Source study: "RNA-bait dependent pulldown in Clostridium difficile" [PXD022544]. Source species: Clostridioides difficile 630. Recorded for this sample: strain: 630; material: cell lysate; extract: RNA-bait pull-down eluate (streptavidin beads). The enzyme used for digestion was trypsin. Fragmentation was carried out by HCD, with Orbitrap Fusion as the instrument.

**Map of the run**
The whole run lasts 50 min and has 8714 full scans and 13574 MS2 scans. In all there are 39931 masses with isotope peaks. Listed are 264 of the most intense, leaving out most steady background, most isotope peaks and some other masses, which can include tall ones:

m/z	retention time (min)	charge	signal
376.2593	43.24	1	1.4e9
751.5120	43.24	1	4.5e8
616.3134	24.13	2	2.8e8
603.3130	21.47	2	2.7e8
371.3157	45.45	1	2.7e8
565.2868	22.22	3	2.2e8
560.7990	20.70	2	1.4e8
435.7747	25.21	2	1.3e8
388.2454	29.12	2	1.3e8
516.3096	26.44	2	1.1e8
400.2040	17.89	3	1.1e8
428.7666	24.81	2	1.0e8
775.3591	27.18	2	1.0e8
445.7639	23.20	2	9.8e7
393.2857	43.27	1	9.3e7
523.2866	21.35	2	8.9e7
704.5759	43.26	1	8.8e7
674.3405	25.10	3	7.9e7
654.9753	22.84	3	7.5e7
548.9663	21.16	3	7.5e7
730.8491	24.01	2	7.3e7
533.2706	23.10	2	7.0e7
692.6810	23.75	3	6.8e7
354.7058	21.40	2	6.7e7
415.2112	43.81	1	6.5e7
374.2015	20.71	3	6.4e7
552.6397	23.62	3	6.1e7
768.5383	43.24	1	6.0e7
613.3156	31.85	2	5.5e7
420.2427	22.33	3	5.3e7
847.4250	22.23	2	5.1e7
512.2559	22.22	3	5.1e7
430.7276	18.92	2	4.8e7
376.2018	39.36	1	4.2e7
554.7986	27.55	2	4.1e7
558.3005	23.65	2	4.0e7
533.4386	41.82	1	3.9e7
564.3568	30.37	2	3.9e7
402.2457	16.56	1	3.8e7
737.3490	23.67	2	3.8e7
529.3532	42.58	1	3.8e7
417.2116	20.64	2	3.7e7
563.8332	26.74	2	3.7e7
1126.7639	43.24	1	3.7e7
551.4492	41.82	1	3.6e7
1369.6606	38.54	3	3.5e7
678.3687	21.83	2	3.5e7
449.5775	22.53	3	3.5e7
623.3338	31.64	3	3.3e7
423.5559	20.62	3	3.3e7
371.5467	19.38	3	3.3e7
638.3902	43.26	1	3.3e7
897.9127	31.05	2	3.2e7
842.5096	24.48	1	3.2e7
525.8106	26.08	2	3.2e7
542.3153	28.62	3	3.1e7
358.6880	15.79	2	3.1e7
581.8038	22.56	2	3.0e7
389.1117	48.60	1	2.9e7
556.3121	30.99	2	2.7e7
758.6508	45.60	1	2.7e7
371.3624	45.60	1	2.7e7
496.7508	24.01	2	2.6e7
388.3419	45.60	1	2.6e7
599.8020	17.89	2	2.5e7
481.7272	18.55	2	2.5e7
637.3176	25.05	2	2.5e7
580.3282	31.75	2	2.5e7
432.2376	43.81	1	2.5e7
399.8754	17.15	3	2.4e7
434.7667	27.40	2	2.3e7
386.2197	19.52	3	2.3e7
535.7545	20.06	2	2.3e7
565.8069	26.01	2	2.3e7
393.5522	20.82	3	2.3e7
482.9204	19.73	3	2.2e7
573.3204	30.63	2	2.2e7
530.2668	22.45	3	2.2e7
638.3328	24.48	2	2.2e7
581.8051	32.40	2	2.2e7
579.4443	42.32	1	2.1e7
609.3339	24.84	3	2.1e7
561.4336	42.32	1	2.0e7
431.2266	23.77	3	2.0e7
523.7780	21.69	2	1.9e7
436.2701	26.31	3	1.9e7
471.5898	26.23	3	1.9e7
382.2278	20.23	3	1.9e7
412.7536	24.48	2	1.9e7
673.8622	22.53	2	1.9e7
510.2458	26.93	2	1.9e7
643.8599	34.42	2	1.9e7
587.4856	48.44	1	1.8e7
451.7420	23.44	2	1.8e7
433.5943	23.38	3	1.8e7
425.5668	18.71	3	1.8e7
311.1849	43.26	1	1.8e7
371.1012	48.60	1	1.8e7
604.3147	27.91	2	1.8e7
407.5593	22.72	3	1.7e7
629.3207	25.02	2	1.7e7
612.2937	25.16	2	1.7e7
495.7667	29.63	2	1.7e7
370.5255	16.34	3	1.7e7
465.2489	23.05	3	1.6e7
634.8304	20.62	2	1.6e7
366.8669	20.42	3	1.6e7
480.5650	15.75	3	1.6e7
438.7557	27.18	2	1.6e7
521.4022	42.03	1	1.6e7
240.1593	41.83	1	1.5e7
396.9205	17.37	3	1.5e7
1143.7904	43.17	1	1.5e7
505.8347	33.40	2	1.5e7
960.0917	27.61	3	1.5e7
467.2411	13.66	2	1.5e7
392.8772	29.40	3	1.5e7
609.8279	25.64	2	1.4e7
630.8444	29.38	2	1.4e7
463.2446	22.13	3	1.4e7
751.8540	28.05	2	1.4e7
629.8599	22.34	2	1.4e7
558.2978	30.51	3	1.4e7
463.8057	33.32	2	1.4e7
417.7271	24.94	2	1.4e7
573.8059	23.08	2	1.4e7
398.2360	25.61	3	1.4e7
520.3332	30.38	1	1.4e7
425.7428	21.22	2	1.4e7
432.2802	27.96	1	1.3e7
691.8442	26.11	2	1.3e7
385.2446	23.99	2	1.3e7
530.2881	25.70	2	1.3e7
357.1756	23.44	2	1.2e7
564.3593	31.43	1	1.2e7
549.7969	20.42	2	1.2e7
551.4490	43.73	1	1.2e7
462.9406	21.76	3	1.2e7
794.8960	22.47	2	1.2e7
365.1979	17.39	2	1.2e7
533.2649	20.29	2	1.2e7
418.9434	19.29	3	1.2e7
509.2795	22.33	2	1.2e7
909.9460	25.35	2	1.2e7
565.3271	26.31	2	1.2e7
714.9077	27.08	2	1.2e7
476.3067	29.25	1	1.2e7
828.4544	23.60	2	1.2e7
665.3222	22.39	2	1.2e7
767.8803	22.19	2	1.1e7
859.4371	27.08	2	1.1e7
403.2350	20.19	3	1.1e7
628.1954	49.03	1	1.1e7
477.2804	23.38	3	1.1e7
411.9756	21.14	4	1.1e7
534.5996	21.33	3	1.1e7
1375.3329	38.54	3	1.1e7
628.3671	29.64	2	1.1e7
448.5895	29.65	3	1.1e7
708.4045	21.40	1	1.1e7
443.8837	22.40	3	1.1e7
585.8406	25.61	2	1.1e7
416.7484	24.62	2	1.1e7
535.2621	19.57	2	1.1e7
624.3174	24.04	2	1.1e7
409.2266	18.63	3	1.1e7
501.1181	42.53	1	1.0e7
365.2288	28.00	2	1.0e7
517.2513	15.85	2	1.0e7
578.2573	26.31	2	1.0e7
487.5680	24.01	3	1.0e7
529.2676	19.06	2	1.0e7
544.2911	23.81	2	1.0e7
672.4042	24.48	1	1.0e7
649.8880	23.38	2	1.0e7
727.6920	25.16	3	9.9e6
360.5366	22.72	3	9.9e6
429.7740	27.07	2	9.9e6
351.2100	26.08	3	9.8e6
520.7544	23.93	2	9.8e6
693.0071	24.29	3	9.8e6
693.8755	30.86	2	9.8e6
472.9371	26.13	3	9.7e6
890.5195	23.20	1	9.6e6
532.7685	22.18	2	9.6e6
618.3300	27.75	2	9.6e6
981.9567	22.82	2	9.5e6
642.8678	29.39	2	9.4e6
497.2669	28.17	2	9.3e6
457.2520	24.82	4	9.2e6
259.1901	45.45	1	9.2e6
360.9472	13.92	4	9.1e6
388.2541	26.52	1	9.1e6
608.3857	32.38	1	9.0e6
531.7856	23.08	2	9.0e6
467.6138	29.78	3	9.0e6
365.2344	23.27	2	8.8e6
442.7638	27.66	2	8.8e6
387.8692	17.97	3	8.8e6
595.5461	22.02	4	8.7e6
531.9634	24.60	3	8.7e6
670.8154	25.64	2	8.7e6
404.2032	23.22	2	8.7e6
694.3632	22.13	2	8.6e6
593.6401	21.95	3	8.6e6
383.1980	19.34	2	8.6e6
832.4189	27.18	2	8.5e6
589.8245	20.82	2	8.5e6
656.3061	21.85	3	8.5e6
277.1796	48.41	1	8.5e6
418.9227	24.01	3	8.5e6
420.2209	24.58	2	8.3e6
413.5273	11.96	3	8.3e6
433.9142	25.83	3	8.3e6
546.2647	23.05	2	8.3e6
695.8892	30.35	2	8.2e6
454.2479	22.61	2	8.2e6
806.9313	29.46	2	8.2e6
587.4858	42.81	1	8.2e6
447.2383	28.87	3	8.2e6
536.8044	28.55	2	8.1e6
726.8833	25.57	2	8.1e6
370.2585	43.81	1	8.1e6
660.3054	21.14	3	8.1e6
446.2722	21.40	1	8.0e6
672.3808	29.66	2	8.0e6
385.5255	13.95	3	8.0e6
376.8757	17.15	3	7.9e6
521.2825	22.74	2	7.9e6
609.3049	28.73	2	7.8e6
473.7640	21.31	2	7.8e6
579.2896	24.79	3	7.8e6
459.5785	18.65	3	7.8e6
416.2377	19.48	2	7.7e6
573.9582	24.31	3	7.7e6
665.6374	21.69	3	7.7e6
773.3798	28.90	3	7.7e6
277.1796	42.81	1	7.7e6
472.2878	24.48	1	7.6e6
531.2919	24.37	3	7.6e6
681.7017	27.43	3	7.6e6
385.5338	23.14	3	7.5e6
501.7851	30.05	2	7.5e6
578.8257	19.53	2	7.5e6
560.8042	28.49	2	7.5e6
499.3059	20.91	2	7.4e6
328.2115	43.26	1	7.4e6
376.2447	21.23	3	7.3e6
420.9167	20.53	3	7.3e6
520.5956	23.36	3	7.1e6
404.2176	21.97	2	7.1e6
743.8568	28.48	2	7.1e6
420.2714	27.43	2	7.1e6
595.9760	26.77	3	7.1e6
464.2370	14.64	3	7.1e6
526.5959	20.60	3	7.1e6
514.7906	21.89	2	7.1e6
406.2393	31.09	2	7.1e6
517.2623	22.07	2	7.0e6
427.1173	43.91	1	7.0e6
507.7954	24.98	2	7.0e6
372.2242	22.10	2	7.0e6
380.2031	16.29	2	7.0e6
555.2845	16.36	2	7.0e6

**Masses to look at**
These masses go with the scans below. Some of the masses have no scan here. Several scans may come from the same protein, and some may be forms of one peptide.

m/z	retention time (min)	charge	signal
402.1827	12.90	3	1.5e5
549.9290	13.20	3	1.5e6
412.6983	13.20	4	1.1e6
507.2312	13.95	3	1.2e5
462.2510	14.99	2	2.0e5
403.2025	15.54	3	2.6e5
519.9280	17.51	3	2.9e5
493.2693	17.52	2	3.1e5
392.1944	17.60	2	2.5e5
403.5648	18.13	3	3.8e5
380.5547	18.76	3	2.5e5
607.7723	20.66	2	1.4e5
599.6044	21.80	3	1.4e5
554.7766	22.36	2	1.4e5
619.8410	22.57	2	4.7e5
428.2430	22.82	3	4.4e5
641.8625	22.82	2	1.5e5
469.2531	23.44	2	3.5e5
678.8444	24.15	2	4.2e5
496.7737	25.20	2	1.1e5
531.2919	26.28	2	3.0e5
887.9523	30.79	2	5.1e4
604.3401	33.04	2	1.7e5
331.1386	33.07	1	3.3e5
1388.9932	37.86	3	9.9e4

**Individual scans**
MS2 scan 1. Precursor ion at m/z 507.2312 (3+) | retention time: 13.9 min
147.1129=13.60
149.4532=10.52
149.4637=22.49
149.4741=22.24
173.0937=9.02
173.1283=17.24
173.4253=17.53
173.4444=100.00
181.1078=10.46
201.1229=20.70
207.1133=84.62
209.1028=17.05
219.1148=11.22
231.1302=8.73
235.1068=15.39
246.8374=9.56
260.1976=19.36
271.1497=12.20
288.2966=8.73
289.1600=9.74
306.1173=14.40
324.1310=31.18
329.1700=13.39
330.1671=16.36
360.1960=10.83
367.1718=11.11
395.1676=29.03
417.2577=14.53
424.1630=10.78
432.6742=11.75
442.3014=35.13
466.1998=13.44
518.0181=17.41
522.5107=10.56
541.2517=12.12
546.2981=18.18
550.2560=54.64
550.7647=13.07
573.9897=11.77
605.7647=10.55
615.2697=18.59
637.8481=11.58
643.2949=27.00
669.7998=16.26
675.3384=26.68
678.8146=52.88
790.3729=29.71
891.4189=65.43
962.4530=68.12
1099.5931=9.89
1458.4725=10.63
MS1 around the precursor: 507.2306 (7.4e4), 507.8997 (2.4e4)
Candidate: YAGEHATDEENRK (confident)
Peaks accounted for:
147.1129=13.60 y1
149.4532=10.52 ?
149.4637=22.49 ?
149.4741=22.24 ?
173.0937=9.02 internal AT
173.1283=17.24 ?
173.4253=17.53 ?
173.4444=100.00 ?
181.1078=10.46 internal HA-CO
201.1229=20.70 ?
207.1133=84.62 a2
209.1028=17.05 internal HA
219.1148=11.22 ?
231.1302=8.73 ?
235.1068=15.39 b2
246.8374=9.56 ?
260.1976=19.36 ?
271.1497=12.20 internal NR
288.2966=8.73 ?
289.1600=9.74 ?
306.1173=14.40 internal GEH-H2O
324.1310=31.18 internal GEH
329.1700=13.39 y5-H2O²⁺
330.1671=16.36 ?
360.1960=10.83 ?
367.1718=11.11 ?
395.1676=29.03 internal AGEH
417.2577=14.53 y3
424.1630=10.78 ?
432.6742=11.75 ?
442.3014=35.13 ?
466.1998=13.44 ?
518.0181=17.41 ?
522.5107=10.56 ?
541.2517=12.12 y9-H2O²⁺
546.2981=18.18 y4
550.2560=54.64 y9²⁺
550.7647=13.07 ?
573.9897=11.77 ?
605.7647=10.55 y10-H2O²⁺
615.2697=18.59 ?
637.8481=11.58 ?
643.2949=27.00 y11²⁺
669.7998=16.26 y12-H2O²⁺
675.3384=26.68 y5
678.8146=52.88 y12²⁺
790.3729=29.71 y6
891.4189=65.43 y7
962.4530=68.12 y8
1099.5931=9.89 ?
1458.4725=10.63 ?

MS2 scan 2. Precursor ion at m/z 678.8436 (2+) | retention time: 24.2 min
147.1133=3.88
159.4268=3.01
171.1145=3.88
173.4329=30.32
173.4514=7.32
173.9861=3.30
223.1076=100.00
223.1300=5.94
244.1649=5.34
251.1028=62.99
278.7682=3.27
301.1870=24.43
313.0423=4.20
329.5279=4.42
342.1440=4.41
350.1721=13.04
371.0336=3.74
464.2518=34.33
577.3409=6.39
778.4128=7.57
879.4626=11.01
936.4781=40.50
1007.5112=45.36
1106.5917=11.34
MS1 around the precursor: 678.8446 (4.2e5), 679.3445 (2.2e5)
Candidate: SYVAGTNSIYGPK (confident)
Peaks accounted for:
147.1133=3.88 y1
159.4268=3.01 ?
171.1145=3.88 internal VA
173.4329=30.32 ?
173.4514=7.32 ?
173.9861=3.30 ?
223.1076=100.00 a2
223.1300=5.94 ?
244.1649=5.34 y2
251.1028=62.99 b2
278.7682=3.27 ?
301.1870=24.43 y3
313.0423=4.20 ?
329.5279=4.42 ?
342.1440=4.41 ?
350.1721=13.04 b3
371.0336=3.74 ?
464.2518=34.33 y4
577.3409=6.39 y5
778.4128=7.57 y7
879.4626=11.01 y8
936.4781=40.50 y9
1007.5112=45.36 y10
1106.5917=11.34 y11

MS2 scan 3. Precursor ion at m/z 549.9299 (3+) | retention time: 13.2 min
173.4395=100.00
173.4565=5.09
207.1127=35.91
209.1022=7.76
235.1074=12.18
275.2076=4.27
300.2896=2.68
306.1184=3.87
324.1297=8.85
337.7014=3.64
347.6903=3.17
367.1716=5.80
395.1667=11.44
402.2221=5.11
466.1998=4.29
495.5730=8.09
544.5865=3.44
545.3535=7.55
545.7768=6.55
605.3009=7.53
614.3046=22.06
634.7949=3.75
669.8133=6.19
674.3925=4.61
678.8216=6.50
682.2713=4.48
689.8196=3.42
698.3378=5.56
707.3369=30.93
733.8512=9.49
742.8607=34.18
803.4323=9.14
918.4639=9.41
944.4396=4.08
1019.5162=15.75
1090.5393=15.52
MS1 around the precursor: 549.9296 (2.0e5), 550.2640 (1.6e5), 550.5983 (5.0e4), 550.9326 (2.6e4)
Against scan 1, the neutral mass is about 128.10 Da heavier. Shared peaks include that scan's b2. Shifted by that mass: that scan's y1 to 275.2076 (y2 here), y3 to 545.3535 (y4 here), y4 to 674.3925 (y5 here), y5 to 803.4323 (y6 here), y6 to 918.4639 (y7 here).
Candidate: YAGEHATDEENRKK (confident)
Peaks accounted for:
173.4395=100.00 ?
173.4565=5.09 ?
207.1127=35.91 a2
209.1022=7.76 internal HA
235.1074=12.18 b2
275.2076=4.27 y2
300.2896=2.68 ?
306.1184=3.87 internal GEH-H2O
324.1297=8.85 internal GEH
337.7014=3.64 y5²⁺
347.6903=3.17 ?
367.1716=5.80 ?
395.1667=11.44 internal AGEH
402.2221=5.11 y6²⁺
466.1998=4.29 ?
495.5730=8.09 y13³⁺
544.5865=3.44 ?
545.3535=7.55 y4
545.7768=6.55 y9²⁺
605.3009=7.53 y10-H2O²⁺
614.3046=22.06 y10²⁺
634.7949=3.75 ?
669.8133=6.19 y11-H2O²⁺
674.3925=4.61 y5
678.8216=6.50 y11²⁺
682.2713=4.48 ?
689.8196=3.42 ?
698.3378=5.56 y12-H2O²⁺
707.3369=30.93 y12²⁺
733.8512=9.49 y13-H2O²⁺
742.8607=34.18 y13²⁺
803.4323=9.14 y6
918.4639=9.41 y7
944.4396=4.08 ?
1019.5162=15.75 y8
1090.5393=15.52 y9

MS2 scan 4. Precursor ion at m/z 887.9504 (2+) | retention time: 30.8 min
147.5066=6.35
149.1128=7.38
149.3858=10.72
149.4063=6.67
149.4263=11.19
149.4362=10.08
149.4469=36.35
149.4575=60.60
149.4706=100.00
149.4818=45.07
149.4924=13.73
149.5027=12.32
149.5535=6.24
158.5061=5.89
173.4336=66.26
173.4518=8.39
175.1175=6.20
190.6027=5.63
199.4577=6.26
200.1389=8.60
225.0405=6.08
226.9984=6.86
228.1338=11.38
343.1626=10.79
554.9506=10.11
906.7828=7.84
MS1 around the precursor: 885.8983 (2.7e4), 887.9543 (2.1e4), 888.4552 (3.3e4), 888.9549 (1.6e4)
Candidate: no confident match

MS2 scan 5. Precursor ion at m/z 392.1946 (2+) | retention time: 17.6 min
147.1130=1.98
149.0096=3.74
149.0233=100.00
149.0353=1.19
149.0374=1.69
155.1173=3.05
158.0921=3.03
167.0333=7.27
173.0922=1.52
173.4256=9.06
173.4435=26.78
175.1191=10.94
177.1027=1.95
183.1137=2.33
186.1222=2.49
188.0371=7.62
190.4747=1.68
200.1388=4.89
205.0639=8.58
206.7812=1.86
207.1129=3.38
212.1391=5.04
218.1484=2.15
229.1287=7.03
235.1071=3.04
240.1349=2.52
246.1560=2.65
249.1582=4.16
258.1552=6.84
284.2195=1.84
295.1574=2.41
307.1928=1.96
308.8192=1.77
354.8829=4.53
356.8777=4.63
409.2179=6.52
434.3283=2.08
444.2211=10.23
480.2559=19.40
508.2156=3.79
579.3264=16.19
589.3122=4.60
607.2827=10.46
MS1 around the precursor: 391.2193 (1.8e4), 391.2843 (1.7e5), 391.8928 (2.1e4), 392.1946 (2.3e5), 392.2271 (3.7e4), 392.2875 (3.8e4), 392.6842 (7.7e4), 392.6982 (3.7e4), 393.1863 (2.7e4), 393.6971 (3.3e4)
Candidate: GM[Oxidation]VAYAR (confident)
Peaks accounted for:
147.1130=1.98 ?
149.0096=3.74 ?
149.0233=100.00 ?
149.0353=1.19 ?
149.0374=1.69 ?
155.1173=3.05 ?
158.0921=3.03 y1-NH3
167.0333=7.27 ?
173.0922=1.52 ?
173.4256=9.06 ?
173.4435=26.78 ?
175.1191=10.94 y1
177.1027=1.95 ?
183.1137=2.33 ?
186.1222=2.49 ?
188.0371=7.62 ?
190.4747=1.68 ?
200.1388=4.89 ?
205.0639=8.58 b2
206.7812=1.86 ?
207.1129=3.38 ?
212.1391=5.04 ?
218.1484=2.15 ?
229.1287=7.03 y2-NH3
235.1071=3.04 ?
240.1349=2.52 b3-CH4SO
246.1560=2.65 y2
249.1582=4.16 ?
258.1552=6.84 ?
284.2195=1.84 ?
295.1574=2.41 ?
307.1928=1.96 ?
308.8192=1.77 ?
354.8829=4.53 ?
356.8777=4.63 ?
409.2179=6.52 y3
434.3283=2.08 ?
444.2211=10.23 ?
480.2559=19.40 y4
508.2156=3.79 ?
579.3264=16.19 y5
589.3122=4.60 ?
607.2827=10.46 ?

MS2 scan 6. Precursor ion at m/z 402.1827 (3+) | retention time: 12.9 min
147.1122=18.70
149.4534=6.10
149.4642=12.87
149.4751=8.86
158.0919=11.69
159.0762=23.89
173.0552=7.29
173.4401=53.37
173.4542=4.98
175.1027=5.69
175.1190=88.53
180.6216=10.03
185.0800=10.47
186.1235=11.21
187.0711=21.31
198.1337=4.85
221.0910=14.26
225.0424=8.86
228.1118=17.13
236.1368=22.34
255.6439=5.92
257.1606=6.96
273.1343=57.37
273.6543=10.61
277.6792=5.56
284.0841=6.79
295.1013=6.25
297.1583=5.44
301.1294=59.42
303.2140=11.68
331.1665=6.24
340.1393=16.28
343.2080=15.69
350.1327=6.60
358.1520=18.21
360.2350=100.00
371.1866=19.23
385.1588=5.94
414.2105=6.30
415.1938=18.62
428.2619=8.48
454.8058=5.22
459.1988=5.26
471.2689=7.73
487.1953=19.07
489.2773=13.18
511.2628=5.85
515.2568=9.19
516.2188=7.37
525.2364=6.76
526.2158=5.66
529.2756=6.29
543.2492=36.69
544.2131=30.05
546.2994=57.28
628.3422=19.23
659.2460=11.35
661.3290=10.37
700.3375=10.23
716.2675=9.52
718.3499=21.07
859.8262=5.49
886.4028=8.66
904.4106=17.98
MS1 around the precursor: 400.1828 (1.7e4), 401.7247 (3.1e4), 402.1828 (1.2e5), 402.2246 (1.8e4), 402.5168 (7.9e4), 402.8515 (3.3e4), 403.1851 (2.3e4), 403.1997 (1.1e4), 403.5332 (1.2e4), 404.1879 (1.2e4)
Candidate: HYGEGDGEGKR (confident)
Peaks accounted for:
147.1122=18.70 ?
149.4534=6.10 ?
149.4642=12.87 ?
149.4751=8.86 ?
158.0919=11.69 y1-NH3
159.0762=23.89 internal GE-CO
173.0552=7.29 internal GD
173.4401=53.37 ?
173.4542=4.98 ?
175.1027=5.69 ?
175.1190=88.53 y1
180.6216=10.03 y3²⁺
185.0800=10.47 ?
186.1235=11.21 internal GK
187.0711=21.31 internal GE
198.1337=4.85 ?
221.0910=14.26 internal YG
225.0424=8.86 ?
228.1118=17.13 ?
236.1368=22.34 y4-H2O²⁺
255.6439=5.92 ?
257.1606=6.96 ?
273.1343=57.37 a2
273.6543=10.61 y5²⁺
277.6792=5.56 ?
284.0841=6.79 ?
295.1013=6.25 ?
297.1583=5.44 ?
301.1294=59.42 b2
303.2140=11.68 y2
331.1665=6.24 y6²⁺
340.1393=16.28 b3-H2O
343.2080=15.69 y3-NH3
350.1327=6.60 internal YGE
358.1520=18.21 b3
360.2350=100.00 y3
371.1866=19.23 ?
385.1588=5.94 ?
414.2105=6.30 ?
415.1938=18.62 y8-H2O²⁺
428.2619=8.48 ?
454.8058=5.22 ?
459.1988=5.26 a4
471.2689=7.73 y4-H2O
487.1953=19.07 b4
489.2773=13.18 y4
511.2628=5.85 ?
515.2568=9.19 ?
516.2188=7.37 a5
525.2364=6.76 y10-H2O²⁺
526.2158=5.66 ?
529.2756=6.29 y5-NH3
543.2492=36.69 ?
544.2131=30.05 b5
546.2994=57.28 y5
628.3422=19.23 ?
659.2460=11.35 b6
661.3290=10.37 y6
700.3375=10.23 y7-H2O
716.2675=9.52 b7
718.3499=21.07 y7
859.8262=5.49 ?
886.4028=8.66 y9-H2O
904.4106=17.98 y9

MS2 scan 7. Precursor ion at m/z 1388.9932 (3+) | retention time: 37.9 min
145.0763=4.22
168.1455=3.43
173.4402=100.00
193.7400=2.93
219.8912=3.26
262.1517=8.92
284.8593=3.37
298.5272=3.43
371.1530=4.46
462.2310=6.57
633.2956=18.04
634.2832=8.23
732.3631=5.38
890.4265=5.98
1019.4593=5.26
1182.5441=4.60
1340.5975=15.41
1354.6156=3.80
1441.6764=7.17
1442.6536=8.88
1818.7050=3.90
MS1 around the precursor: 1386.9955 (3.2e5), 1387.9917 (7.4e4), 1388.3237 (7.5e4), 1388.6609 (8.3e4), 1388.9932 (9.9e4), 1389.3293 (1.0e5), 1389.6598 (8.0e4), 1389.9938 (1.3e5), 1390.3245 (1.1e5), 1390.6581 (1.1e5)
Candidate: unassigned

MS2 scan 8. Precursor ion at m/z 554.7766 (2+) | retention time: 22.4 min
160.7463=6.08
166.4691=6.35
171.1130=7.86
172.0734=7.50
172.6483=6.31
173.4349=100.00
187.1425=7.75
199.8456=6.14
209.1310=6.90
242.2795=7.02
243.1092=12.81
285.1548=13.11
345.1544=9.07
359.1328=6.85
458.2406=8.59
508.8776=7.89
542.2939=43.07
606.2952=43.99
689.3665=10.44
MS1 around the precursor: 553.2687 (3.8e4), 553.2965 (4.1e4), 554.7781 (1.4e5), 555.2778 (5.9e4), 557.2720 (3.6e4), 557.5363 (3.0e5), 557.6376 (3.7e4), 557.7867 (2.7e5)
Candidate: LGNAFPGGM[Oxidation]TK (probable)
Peaks accounted for:
160.7463=6.08 ?
166.4691=6.35 ?
171.1130=7.86 b2
172.0734=7.50 ?
172.6483=6.31 ?
173.4349=100.00 ?
187.1425=7.75 ?
199.8456=6.14 ?
209.1310=6.90 ?
242.2795=7.02 ?
243.1092=12.81 internal GNA
285.1548=13.11 b3
345.1544=9.07 ?
359.1328=6.85 ?
458.2406=8.59 ?
508.8776=7.89 ?
542.2939=43.07 y6-CH4SO
606.2952=43.99 y6
689.3665=10.44 y7-CH4SO

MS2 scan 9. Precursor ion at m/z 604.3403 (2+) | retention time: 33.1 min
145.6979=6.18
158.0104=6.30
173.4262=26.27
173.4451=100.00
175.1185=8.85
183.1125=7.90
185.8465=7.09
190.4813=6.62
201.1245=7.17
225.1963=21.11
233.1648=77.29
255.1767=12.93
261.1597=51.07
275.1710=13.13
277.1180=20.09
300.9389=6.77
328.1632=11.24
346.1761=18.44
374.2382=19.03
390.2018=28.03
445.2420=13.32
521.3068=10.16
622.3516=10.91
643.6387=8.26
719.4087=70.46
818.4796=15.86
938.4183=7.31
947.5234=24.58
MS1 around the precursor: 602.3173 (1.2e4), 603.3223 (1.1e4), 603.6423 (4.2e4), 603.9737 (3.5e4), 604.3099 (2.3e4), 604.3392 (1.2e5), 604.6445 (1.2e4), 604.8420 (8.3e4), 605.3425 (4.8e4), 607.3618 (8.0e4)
Candidate: IFEVPTFVGAK (confident)
Peaks accounted for:
145.6979=6.18 ?
158.0104=6.30 ?
173.4262=26.27 ?
173.4451=100.00 ?
175.1185=8.85 ?
183.1125=7.90 ?
185.8465=7.09 ?
190.4813=6.62 ?
201.1245=7.17 y2-NH3
225.1963=21.11 ?
233.1648=77.29 a2
255.1767=12.93 ?
261.1597=51.07 b2
275.1710=13.13 y3
277.1180=20.09 internal FE
300.9389=6.77 ?
328.1632=11.24 internal PTF-H2O
346.1761=18.44 internal PTF
374.2382=19.03 y4
390.2018=28.03 b3
445.2420=13.32 internal VPTF
521.3068=10.16 y5
622.3516=10.91 y6
643.6387=8.26 ?
719.4087=70.46 y7
818.4796=15.86 y8
938.4183=7.31 ?
947.5234=24.58 y9

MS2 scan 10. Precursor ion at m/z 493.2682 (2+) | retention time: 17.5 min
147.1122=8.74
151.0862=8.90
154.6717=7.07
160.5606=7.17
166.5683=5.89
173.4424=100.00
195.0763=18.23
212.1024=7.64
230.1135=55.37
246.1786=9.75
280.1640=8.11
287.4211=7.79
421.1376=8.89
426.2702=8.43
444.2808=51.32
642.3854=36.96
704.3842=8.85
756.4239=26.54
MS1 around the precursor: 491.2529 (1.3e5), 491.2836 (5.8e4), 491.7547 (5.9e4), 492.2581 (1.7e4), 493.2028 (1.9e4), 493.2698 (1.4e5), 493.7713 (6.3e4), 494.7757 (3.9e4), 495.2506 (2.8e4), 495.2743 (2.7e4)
Candidate: TQNPTPTVK (confident)
Peaks accounted for:
147.1122=8.74 y1
151.0862=8.90 ?
154.6717=7.07 ?
160.5606=7.17 ?
166.5683=5.89 ?
173.4424=100.00 ?
195.0763=18.23 ?
212.1024=7.64 b2-H2O
230.1135=55.37 b2
246.1786=9.75 y2
280.1640=8.11 ?
287.4211=7.79 ?
421.1376=8.89 ?
426.2702=8.43 y4-H2O
444.2808=51.32 y4
642.3854=36.96 y6
704.3842=8.85 ?
756.4239=26.54 y7

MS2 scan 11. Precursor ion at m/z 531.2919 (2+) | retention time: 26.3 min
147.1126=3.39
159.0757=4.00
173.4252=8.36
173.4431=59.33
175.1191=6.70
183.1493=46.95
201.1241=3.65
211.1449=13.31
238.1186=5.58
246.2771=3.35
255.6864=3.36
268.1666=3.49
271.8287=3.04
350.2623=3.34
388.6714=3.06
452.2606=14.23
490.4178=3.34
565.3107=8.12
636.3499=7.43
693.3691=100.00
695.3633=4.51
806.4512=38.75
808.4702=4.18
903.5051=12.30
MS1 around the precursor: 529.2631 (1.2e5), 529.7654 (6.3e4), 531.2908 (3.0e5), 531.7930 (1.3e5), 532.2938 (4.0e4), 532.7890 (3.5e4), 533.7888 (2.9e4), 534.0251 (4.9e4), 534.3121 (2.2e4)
Candidate: GTPLGAYNIR (confident)
Peaks accounted for:
147.1126=3.39 ?
159.0757=4.00 b2
173.4252=8.36 ?
173.4431=59.33 ?
175.1191=6.70 y1
183.1493=46.95 internal PL-CO
201.1241=3.65 ?
211.1449=13.31 internal PL
238.1186=5.58 b3-H2O
246.2771=3.35 ?
255.6864=3.36 ?
268.1666=3.49 internal PLG
271.8287=3.04 ?
350.2623=3.34 ?
388.6714=3.06 ?
452.2606=14.23 y8²⁺
490.4178=3.34 ?
565.3107=8.12 y4
636.3499=7.43 y5
693.3691=100.00 y6
695.3633=4.51 ?
806.4512=38.75 y7
808.4702=4.18 ?
903.5051=12.30 y8

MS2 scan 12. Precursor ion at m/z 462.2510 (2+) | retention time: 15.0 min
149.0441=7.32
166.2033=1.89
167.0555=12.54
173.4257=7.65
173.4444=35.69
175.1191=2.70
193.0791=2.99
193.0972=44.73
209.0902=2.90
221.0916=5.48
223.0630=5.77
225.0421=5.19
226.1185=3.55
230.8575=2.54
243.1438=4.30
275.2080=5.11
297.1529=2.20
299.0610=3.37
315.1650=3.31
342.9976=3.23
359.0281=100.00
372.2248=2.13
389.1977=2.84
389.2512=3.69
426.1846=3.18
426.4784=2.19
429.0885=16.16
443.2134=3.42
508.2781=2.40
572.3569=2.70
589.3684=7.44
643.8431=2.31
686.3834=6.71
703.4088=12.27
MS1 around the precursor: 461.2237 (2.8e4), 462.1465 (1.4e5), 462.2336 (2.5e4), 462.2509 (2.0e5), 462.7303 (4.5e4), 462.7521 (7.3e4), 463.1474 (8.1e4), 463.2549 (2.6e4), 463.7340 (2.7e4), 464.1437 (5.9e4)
Candidate: GYNSLNKK (confident)
Peaks accounted for:
149.0441=7.32 ?
166.2033=1.89 ?
167.0555=12.54 ?
173.4257=7.65 ?
173.4444=35.69 ?
175.1191=2.70 ?
193.0791=2.99 ?
193.0972=44.73 a2
209.0902=2.90 ?
221.0916=5.48 b2
223.0630=5.77 ?
225.0421=5.19 ?
226.1185=3.55 ?
230.8575=2.54 ?
243.1438=4.30 ?
275.2080=5.11 y2
297.1529=2.20 internal NSL-H2O
299.0610=3.37 ?
315.1650=3.31 internal NSL
342.9976=3.23 ?
359.0281=100.00 ?
372.2248=2.13 y3-NH3
389.1977=2.84 b7²⁺
389.2512=3.69 y3
426.1846=3.18 ?
426.4784=2.19 ?
429.0885=16.16 ?
443.2134=3.42 ?
508.2781=2.40 ?
572.3569=2.70 ?
589.3684=7.44 y5
643.8431=2.31 ?
686.3834=6.71 y6-NH3
703.4088=12.27 y6

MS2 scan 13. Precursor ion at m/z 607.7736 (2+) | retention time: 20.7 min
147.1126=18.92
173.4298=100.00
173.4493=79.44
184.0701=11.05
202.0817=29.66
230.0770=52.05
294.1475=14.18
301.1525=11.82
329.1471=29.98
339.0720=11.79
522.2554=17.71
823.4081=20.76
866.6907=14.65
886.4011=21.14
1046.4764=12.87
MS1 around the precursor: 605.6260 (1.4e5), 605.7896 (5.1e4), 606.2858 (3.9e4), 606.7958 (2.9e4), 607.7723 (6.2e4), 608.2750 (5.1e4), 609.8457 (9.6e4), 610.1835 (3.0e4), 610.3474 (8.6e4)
Candidate: NDVSNVYEM[Oxidation]K (likely)
Peaks accounted for:
147.1126=18.92 y1
173.4298=100.00 ?
173.4493=79.44 ?
184.0701=11.05 ?
202.0817=29.66 a2
230.0770=52.05 b2
294.1475=14.18 y2
301.1525=11.82 a3
329.1471=29.98 b3
339.0720=11.79 ?
522.2554=17.71 y4-CH4SO
823.4081=20.76 ?
866.6907=14.65 ?
886.4011=21.14 y7
1046.4764=12.87 ?

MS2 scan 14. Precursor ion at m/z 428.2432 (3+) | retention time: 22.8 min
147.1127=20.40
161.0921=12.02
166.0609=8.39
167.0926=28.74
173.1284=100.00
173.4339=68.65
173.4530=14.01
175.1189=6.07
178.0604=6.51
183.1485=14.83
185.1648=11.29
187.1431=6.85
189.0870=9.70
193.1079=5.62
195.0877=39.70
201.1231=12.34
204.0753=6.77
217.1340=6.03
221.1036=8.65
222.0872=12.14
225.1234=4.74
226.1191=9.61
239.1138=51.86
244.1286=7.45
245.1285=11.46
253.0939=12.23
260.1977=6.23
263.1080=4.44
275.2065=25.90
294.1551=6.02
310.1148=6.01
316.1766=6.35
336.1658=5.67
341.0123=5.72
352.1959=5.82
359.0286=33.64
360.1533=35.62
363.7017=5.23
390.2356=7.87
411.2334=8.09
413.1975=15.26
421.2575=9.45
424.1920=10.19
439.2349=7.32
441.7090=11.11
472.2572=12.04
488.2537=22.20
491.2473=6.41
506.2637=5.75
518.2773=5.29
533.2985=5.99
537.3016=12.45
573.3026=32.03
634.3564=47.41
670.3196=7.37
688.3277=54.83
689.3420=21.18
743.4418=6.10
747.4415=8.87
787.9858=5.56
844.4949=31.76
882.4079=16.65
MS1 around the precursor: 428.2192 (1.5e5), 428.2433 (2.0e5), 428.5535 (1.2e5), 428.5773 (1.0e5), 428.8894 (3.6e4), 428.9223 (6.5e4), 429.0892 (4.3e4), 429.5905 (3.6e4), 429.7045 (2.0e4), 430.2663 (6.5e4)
Candidate: SLTHPLPFDKK (confident)
Peaks accounted for:
147.1127=20.40 y1
161.0921=12.02 ?
166.0609=8.39 ?
167.0926=28.74 ?
173.1284=100.00 a2
173.4339=68.65 ?
173.4530=14.01 ?
175.1189=6.07 ?
178.0604=6.51 ?
183.1485=14.83 ?
185.1648=11.29 ?
187.1431=6.85 ?
189.0870=9.70 ?
193.1079=5.62 ?
195.0877=39.70 ?
201.1231=12.34 b2
204.0753=6.77 ?
217.1340=6.03 ?
221.1036=8.65 ?
222.0872=12.14 ?
225.1234=4.74 ?
226.1191=9.61 ?
239.1138=51.86 ?
244.1286=7.45 ?
245.1285=11.46 ?
253.0939=12.23 ?
260.1977=6.23 ?
263.1080=4.44 ?
275.2065=25.90 y2
294.1551=6.02 ?
310.1148=6.01 ?
316.1766=6.35 ?
336.1658=5.67 internal THP
341.0123=5.72 ?
352.1959=5.82 internal LTH
359.0286=33.64 ?
360.1533=35.62 internal PFD
363.7017=5.23 ?
390.2356=7.87 y3
411.2334=8.09 a4
413.1975=15.26 ?
421.2575=9.45 ?
424.1920=10.19 ?
439.2349=7.32 b4
441.7090=11.11 ?
472.2572=12.04 ?
488.2537=22.20 internal PFDK
491.2473=6.41 ?
506.2637=5.75 ?
518.2773=5.29 b5-H2O
533.2985=5.99 ?
537.3016=12.45 y4
573.3026=32.03 ?
634.3564=47.41 y5
670.3196=7.37 ?
688.3277=54.83 ?
689.3420=21.18 ?
743.4418=6.10 ?
747.4415=8.87 y6
787.9858=5.56 ?
844.4949=31.76 y7
882.4079=16.65 ?

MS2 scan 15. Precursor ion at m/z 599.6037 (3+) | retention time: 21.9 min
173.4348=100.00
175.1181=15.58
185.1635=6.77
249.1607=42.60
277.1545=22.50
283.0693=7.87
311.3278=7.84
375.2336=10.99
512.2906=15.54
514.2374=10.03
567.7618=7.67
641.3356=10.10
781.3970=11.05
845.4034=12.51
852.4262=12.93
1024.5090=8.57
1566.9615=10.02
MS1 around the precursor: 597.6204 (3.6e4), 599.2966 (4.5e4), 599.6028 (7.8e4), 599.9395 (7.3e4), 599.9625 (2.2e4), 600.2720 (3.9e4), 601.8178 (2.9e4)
Candidate: YLVM[Oxidation]DNEAGM[Oxidation]EHLSR (probable)
Peaks accounted for:
173.4348=100.00 ?
175.1181=15.58 y1
185.1635=6.77 ?
249.1607=42.60 a2
277.1545=22.50 b2
283.0693=7.87 ?
311.3278=7.84 ?
375.2336=10.99 y3
512.2906=15.54 y4
514.2374=10.03 y9-H2O²⁺
567.7618=7.67 ?
641.3356=10.10 y5
781.3970=11.05 y7-CH4SO
845.4034=12.51 ?
852.4262=12.93 y8-CH4SO
1024.5090=8.57 ?
1566.9615=10.02 ?

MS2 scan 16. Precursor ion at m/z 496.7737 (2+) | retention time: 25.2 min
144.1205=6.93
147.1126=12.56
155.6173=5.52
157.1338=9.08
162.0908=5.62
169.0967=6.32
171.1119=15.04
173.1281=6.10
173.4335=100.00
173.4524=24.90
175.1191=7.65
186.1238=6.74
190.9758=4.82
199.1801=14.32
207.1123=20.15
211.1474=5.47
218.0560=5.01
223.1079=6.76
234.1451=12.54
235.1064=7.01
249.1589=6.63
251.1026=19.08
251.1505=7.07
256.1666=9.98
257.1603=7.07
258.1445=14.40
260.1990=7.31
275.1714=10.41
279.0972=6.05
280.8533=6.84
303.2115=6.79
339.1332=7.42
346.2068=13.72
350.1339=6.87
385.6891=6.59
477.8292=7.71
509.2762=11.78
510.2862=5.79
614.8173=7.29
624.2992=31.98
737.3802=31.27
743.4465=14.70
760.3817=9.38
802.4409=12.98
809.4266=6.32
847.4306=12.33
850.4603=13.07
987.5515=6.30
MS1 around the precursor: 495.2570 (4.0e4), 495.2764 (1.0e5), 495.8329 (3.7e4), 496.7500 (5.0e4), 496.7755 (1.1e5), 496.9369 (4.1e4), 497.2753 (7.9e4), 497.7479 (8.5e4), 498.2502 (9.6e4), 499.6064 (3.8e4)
Candidate: AALIDYAQK (confident)
Peaks accounted for:
144.1205=6.93 ?
147.1126=12.56 y1
155.6173=5.52 ?
157.1338=9.08 ?
162.0908=5.62 ?
169.0967=6.32 ?
171.1119=15.04 ?
173.1281=6.10 ?
173.4335=100.00 ?
173.4524=24.90 ?
175.1191=7.65 ?
186.1238=6.74 ?
190.9758=4.82 ?
199.1801=14.32 ?
207.1123=20.15 ?
211.1474=5.47 ?
218.0560=5.01 ?
223.1079=6.76 ?
234.1451=12.54 ?
235.1064=7.01 ?
249.1589=6.63 ?
251.1026=19.08 ?
251.1505=7.07 ?
256.1666=9.98 b3
257.1603=7.07 y2-H2O
258.1445=14.40 y2-NH3
260.1990=7.31 ?
275.1714=10.41 y2
279.0972=6.05 ?
280.8533=6.84 ?
303.2115=6.79 ?
339.1332=7.42 ?
346.2068=13.72 y3
350.1339=6.87 internal DYA
385.6891=6.59 ?
477.8292=7.71 ?
509.2762=11.78 y4
510.2862=5.79 ?
614.8173=7.29 ?
624.2992=31.98 y5
737.3802=31.27 y6
743.4465=14.70 ?
760.3817=9.38 ?
802.4409=12.98 ?
809.4266=6.32 ?
847.4306=12.33 ?
850.4603=13.07 y7
987.5515=6.30 ?

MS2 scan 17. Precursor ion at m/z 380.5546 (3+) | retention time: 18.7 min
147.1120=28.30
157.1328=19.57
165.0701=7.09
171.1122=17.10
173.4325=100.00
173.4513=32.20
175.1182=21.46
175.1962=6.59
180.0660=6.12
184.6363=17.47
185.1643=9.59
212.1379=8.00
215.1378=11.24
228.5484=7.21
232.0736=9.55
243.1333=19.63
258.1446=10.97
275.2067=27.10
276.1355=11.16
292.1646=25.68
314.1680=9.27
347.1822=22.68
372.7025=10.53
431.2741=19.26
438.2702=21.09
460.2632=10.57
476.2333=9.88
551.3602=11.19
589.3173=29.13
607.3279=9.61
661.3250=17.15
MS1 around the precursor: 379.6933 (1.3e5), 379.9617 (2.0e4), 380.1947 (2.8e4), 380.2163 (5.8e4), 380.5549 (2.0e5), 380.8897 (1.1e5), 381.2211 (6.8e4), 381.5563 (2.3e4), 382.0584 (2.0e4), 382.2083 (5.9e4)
Candidate: LEAIM[Oxidation]KYKK (likely)
Peaks accounted for:
147.1120=28.30 y1
157.1328=19.57 ?
165.0701=7.09 ?
171.1122=17.10 ?
173.4325=100.00 ?
173.4513=32.20 ?
175.1182=21.46 ?
175.1962=6.59 ?
180.0660=6.12 ?
184.6363=17.47 ?
185.1643=9.59 ?
212.1379=8.00 ?
215.1378=11.24 a2
228.5484=7.21 ?
232.0736=9.55 ?
243.1333=19.63 b2
258.1446=10.97 ?
275.2067=27.10 y2
276.1355=11.16 ?
292.1646=25.68 ?
314.1680=9.27 b3
347.1822=22.68 ?
372.7025=10.53 ?
431.2741=19.26 ?
438.2702=21.09 y3
460.2632=10.57 ?
476.2333=9.88 ?
551.3602=11.19 ?
589.3173=29.13 ?
607.3279=9.61 ?
661.3250=17.15 ?

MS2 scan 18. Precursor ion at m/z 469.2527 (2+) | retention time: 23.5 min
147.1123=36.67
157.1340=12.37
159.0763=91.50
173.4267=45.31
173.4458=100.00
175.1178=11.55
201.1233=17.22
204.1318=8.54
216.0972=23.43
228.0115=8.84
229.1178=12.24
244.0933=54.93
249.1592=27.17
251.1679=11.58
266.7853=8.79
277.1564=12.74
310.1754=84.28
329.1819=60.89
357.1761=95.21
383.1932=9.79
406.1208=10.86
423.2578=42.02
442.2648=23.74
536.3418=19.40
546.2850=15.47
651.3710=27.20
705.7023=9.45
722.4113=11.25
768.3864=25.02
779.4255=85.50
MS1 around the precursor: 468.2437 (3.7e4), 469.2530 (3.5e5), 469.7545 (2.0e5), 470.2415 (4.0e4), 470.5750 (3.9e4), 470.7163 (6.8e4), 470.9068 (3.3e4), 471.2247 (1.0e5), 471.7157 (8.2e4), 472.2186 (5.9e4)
Candidate: SAGADIIYK (confident)
Peaks accounted for:
147.1123=36.67 y1
157.1340=12.37 ?
159.0763=91.50 b2
173.4267=45.31 ?
173.4458=100.00 ?
175.1178=11.55 ?
201.1233=17.22 internal DI-CO
204.1318=8.54 ?
216.0972=23.43 b3
228.0115=8.84 ?
229.1178=12.24 internal DI
244.0933=54.93 internal GAD
249.1592=27.17 internal IY-CO
251.1679=11.58 ?
266.7853=8.79 ?
277.1564=12.74 internal IY
310.1754=84.28 y2
329.1819=60.89 ?
357.1761=95.21 internal GADI
383.1932=9.79 ?
406.1208=10.86 ?
423.2578=42.02 y3
442.2648=23.74 ?
536.3418=19.40 y4
546.2850=15.47 ?
651.3710=27.20 y5
705.7023=9.45 ?
722.4113=11.25 y6
768.3864=25.02 ?
779.4255=85.50 y7

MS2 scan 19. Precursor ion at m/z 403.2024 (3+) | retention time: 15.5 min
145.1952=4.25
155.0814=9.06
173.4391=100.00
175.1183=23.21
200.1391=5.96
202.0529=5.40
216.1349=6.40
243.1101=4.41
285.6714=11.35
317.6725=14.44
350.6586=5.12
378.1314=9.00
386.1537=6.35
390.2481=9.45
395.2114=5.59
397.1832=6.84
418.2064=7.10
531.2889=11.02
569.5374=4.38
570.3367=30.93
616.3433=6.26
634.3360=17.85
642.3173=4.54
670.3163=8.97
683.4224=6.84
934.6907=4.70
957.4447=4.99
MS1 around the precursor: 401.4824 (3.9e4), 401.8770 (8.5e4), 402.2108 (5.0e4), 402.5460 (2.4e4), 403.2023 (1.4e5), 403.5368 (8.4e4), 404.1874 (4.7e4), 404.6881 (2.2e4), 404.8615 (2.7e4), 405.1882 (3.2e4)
Candidate: AM[Oxidation]QNIPM[Oxidation]SKR (likely)
Peaks accounted for:
145.1952=4.25 ?
155.0814=9.06 b2-CH4SO
173.4391=100.00 ?
175.1183=23.21 y1
200.1391=5.96 ?
202.0529=5.40 ?
216.1349=6.40 ?
243.1101=4.41 ?
285.6714=11.35 y5-CH4SO²⁺
317.6725=14.44 y5²⁺
350.6586=5.12 ?
378.1314=9.00 ?
386.1537=6.35 ?
390.2481=9.45 y3
395.2114=5.59 ?
397.1832=6.84 b4-CH4SO
418.2064=7.10 ?
531.2889=11.02 ?
569.5374=4.38 ?
570.3367=30.93 y5-CH4SO
616.3433=6.26 ?
634.3360=17.85 y5
642.3173=4.54 ?
670.3163=8.97 ?
683.4224=6.84 y6-CH4SO
934.6907=4.70 ?
957.4447=4.99 ?

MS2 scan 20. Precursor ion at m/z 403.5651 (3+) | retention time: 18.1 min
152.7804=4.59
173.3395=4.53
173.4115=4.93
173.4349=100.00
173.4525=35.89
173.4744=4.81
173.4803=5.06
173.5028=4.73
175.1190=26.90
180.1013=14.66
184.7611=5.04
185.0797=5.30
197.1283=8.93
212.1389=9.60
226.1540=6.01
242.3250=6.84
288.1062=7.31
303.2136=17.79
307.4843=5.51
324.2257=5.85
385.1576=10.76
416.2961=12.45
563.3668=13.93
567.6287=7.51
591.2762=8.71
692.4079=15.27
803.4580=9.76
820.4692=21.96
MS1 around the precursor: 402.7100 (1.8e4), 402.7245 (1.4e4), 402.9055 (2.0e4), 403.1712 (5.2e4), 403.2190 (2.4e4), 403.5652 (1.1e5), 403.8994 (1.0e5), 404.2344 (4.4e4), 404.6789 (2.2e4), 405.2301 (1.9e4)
Candidate: LM[Oxidation]KQEFIKR (confident)
Peaks accounted for:
152.7804=4.59 ?
173.3395=4.53 ?
173.4115=4.93 ?
173.4349=100.00 ?
173.4525=35.89 ?
173.4744=4.81 ?
173.4803=5.06 ?
173.5028=4.73 ?
175.1190=26.90 y1
180.1013=14.66 ?
184.7611=5.04 ?
185.0797=5.30 ?
197.1283=8.93 b2-CH4SO
212.1389=9.60 ?
226.1540=6.01 ?
242.3250=6.84 ?
288.1062=7.31 ?
303.2136=17.79 y2
307.4843=5.51 ?
324.2257=5.85 ?
385.1576=10.76 ?
416.2961=12.45 y3
563.3668=13.93 y4
567.6287=7.51 ?
591.2762=8.71 ?
692.4079=15.27 y5
803.4580=9.76 ?
820.4692=21.96 y6

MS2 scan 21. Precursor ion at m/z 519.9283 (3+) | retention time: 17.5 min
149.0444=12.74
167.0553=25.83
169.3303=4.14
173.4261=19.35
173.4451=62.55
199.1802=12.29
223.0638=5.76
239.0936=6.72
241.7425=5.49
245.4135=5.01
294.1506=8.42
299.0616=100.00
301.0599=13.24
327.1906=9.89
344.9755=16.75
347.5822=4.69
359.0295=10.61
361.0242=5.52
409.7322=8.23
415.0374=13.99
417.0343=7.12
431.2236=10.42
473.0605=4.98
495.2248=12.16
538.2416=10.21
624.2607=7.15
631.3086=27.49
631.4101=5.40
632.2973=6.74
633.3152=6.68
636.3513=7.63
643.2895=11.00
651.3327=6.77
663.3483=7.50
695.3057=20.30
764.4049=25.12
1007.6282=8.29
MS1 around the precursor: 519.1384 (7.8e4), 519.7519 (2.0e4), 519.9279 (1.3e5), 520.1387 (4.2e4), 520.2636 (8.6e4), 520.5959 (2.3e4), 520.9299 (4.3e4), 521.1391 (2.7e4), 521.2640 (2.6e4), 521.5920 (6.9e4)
Candidate: LLTHGNQVAESNM[Oxidation]K (probable)
Peaks accounted for:
149.0444=12.74 ?
167.0553=25.83 ?
169.3303=4.14 ?
173.4261=19.35 ?
173.4451=62.55 ?
199.1802=12.29 a2
223.0638=5.76 ?
239.0936=6.72 ?
241.7425=5.49 ?
245.4135=5.01 ?
294.1506=8.42 y2
299.0616=100.00 ?
301.0599=13.24 ?
327.1906=9.89 ?
344.9755=16.75 ?
347.5822=4.69 ?
359.0295=10.61 ?
361.0242=5.52 ?
409.7322=8.23 ?
415.0374=13.99 ?
417.0343=7.12 ?
431.2236=10.42 y4-CH4SO
473.0605=4.98 ?
495.2248=12.16 y4
538.2416=10.21 y10-H2O²⁺
624.2607=7.15 y5
631.3086=27.49 y6-CH4SO
631.4101=5.40 ?
632.2973=6.74 ?
633.3152=6.68 ?
636.3513=7.63 b6
643.2895=11.00 ?
651.3327=6.77 ?
663.3483=7.50 ?
695.3057=20.30 y6
764.4049=25.12 b7
1007.6282=8.29 ?

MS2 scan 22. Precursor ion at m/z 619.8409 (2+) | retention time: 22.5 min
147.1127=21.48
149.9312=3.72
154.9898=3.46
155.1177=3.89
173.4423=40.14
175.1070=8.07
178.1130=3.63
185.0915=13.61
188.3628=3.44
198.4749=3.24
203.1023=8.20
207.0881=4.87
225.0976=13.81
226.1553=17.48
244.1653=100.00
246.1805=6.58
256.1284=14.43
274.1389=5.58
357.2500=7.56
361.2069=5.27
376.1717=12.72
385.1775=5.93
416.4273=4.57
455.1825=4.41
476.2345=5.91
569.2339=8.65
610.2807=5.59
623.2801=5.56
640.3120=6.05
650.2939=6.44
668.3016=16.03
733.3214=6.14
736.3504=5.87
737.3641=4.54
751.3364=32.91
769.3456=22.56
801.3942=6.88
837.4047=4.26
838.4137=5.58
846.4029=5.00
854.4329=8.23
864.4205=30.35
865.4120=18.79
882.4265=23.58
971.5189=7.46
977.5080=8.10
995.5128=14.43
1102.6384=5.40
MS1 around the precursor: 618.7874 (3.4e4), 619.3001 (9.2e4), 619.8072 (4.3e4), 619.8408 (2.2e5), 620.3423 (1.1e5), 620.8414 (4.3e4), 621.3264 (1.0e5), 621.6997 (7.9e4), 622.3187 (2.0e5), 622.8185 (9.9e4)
Candidate: HSTENVTIIPK (confident)
Peaks accounted for:
147.1127=21.48 y1
149.9312=3.72 ?
154.9898=3.46 ?
155.1177=3.89 ?
173.4423=40.14 ?
175.1070=8.07 ?
178.1130=3.63 ?
185.0915=13.61 ?
188.3628=3.44 ?
198.4749=3.24 ?
203.1023=8.20 ?
207.0881=4.87 b2-H2O
225.0976=13.81 b2
226.1553=17.48 y2-H2O
244.1653=100.00 y2
246.1805=6.58 ?
256.1284=14.43 ?
274.1389=5.58 ?
357.2500=7.56 y3
361.2069=5.27 ?
376.1717=12.72 b7-H2O²⁺
385.1775=5.93 b7²⁺
416.4273=4.57 ?
455.1825=4.41 b4
476.2345=5.91 ?
569.2339=8.65 b5
610.2807=5.59 ?
623.2801=5.56 ?
640.3120=6.05 ?
650.2939=6.44 b6-H2O
668.3016=16.03 b6
733.3214=6.14 ?
736.3504=5.87 ?
737.3641=4.54 ?
751.3364=32.91 b7-H2O
769.3456=22.56 b7
801.3942=6.88 ?
837.4047=4.26 ?
838.4137=5.58 ?
846.4029=5.00 ?
854.4329=8.23 a8
864.4205=30.35 b8-H2O
865.4120=18.79 b8-NH3
882.4265=23.58 b8
971.5189=7.46 ?
977.5080=8.10 b9-H2O
995.5128=14.43 b9
1102.6384=5.40 ?

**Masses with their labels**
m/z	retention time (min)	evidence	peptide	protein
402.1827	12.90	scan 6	HYGEGDGEGKR	Iron-sulfur assembly protein (Q181L1)
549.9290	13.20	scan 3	YAGEHATDEENRKK	rph
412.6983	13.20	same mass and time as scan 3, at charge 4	YAGEHATDEENRKK	rph
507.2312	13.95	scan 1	YAGEHATDEENRK	rph
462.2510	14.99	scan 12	GYNSLNKK	rpsL
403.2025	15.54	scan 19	AM[Oxidation]QNIPM[Oxidation]SKR (uncertain)	rph, if the peptide is right
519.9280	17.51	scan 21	LLTHGNQVAESNM[Oxidation]K	Iron-sulfur assembly protein (Q181L1)
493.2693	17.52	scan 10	TQNPTPTVK	Transglutaminase-like domain-containing protein (Q18B20)
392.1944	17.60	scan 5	GM[Oxidation]VAYAR	Transglutaminase-like domain-containing protein (Q18B20)
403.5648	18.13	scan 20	LM[Oxidation]KQEFIKR	rph
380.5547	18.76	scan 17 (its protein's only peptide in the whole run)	LEAIM[Oxidation]KYKK (uncertain)	tcdA, if the peptide is right (rests on one peptide)
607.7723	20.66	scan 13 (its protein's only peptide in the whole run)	NDVSNVYEM[Oxidation]K (uncertain)	Metallo-beta-lactamase-like hydrolase (Q181Q3), if the peptide is right (rests on one peptide)
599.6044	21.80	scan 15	YLVM[Oxidation]DNEAGM[Oxidation]EHLSR	Bifunctional carbon monoxide dehydrogenase/acetyl-CoA synthase,nickel-inserting subunit (Q189S2)
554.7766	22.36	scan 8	LGNAFPGGM[Oxidation]TK	Bifunctional carbon monoxide dehydrogenase/acetyl-CoA synthase,nickel-inserting subunit (Q189S2)
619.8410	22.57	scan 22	HSTENVTIIPK	Iron-sulfur assembly protein (Q181L1)
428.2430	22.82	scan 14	SLTHPLPFDKK	Transglutaminase-like domain-containing protein (Q18B20)
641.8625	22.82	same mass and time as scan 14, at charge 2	SLTHPLPFDKK	Transglutaminase-like domain-containing protein (Q18B20)
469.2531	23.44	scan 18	SAGADIIYK	Transglutaminase-like domain-containing protein (Q18B20)
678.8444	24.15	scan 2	SYVAGTNSIYGPK	Transglutaminase-like domain-containing protein (Q18B20)
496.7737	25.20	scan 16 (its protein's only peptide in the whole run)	AALIDYAQK	Fe-s iron-sulfur cluster assembly protein, nifu family (Q18BE3) (rests on one peptide)
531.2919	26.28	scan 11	GTPLGAYNIR	Iron-sulfur assembly protein (Q181L1)
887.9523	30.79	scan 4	unassigned	-
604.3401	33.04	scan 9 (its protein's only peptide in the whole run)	IFEVPTFVGAK	Transcriptional regulator, LysR family (Q185L9) (rests on one peptide)
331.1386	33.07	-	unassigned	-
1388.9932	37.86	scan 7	unassigned	-

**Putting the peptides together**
- Scans 1, 3 and 20: 3 peptides of Multifunctional fusion protein (rph, Q180F2). These scans cover residues 339-352 and 438-446 of its 449 residues. Scan 19 may belong here too.
- Scans 2, 5, 10, 14 and 18: 5 peptides of Transglutaminase-like domain-containing protein (CD630_11560, Q18B20). These scans cover residues 41-53, 169-188, 199-207 and 351-357 of its 360 residues.
- Scans 6, 11, 21 and 22: 4 peptides of Iron-sulfur assembly protein (CD630_36070, Q181L1). These scans cover residues 17-26, 35-45, 129-139 and 188-201 of its 305 residues.
- Scans 8 and 15: 2 peptides of Bifunctional carbon monoxide dehydrogenase/acetyl-CoA synthase,nickel-inserting subunit (CD630_07240, Q189S2). These scans cover residues 70-80 and 132-146 of its 256 residues.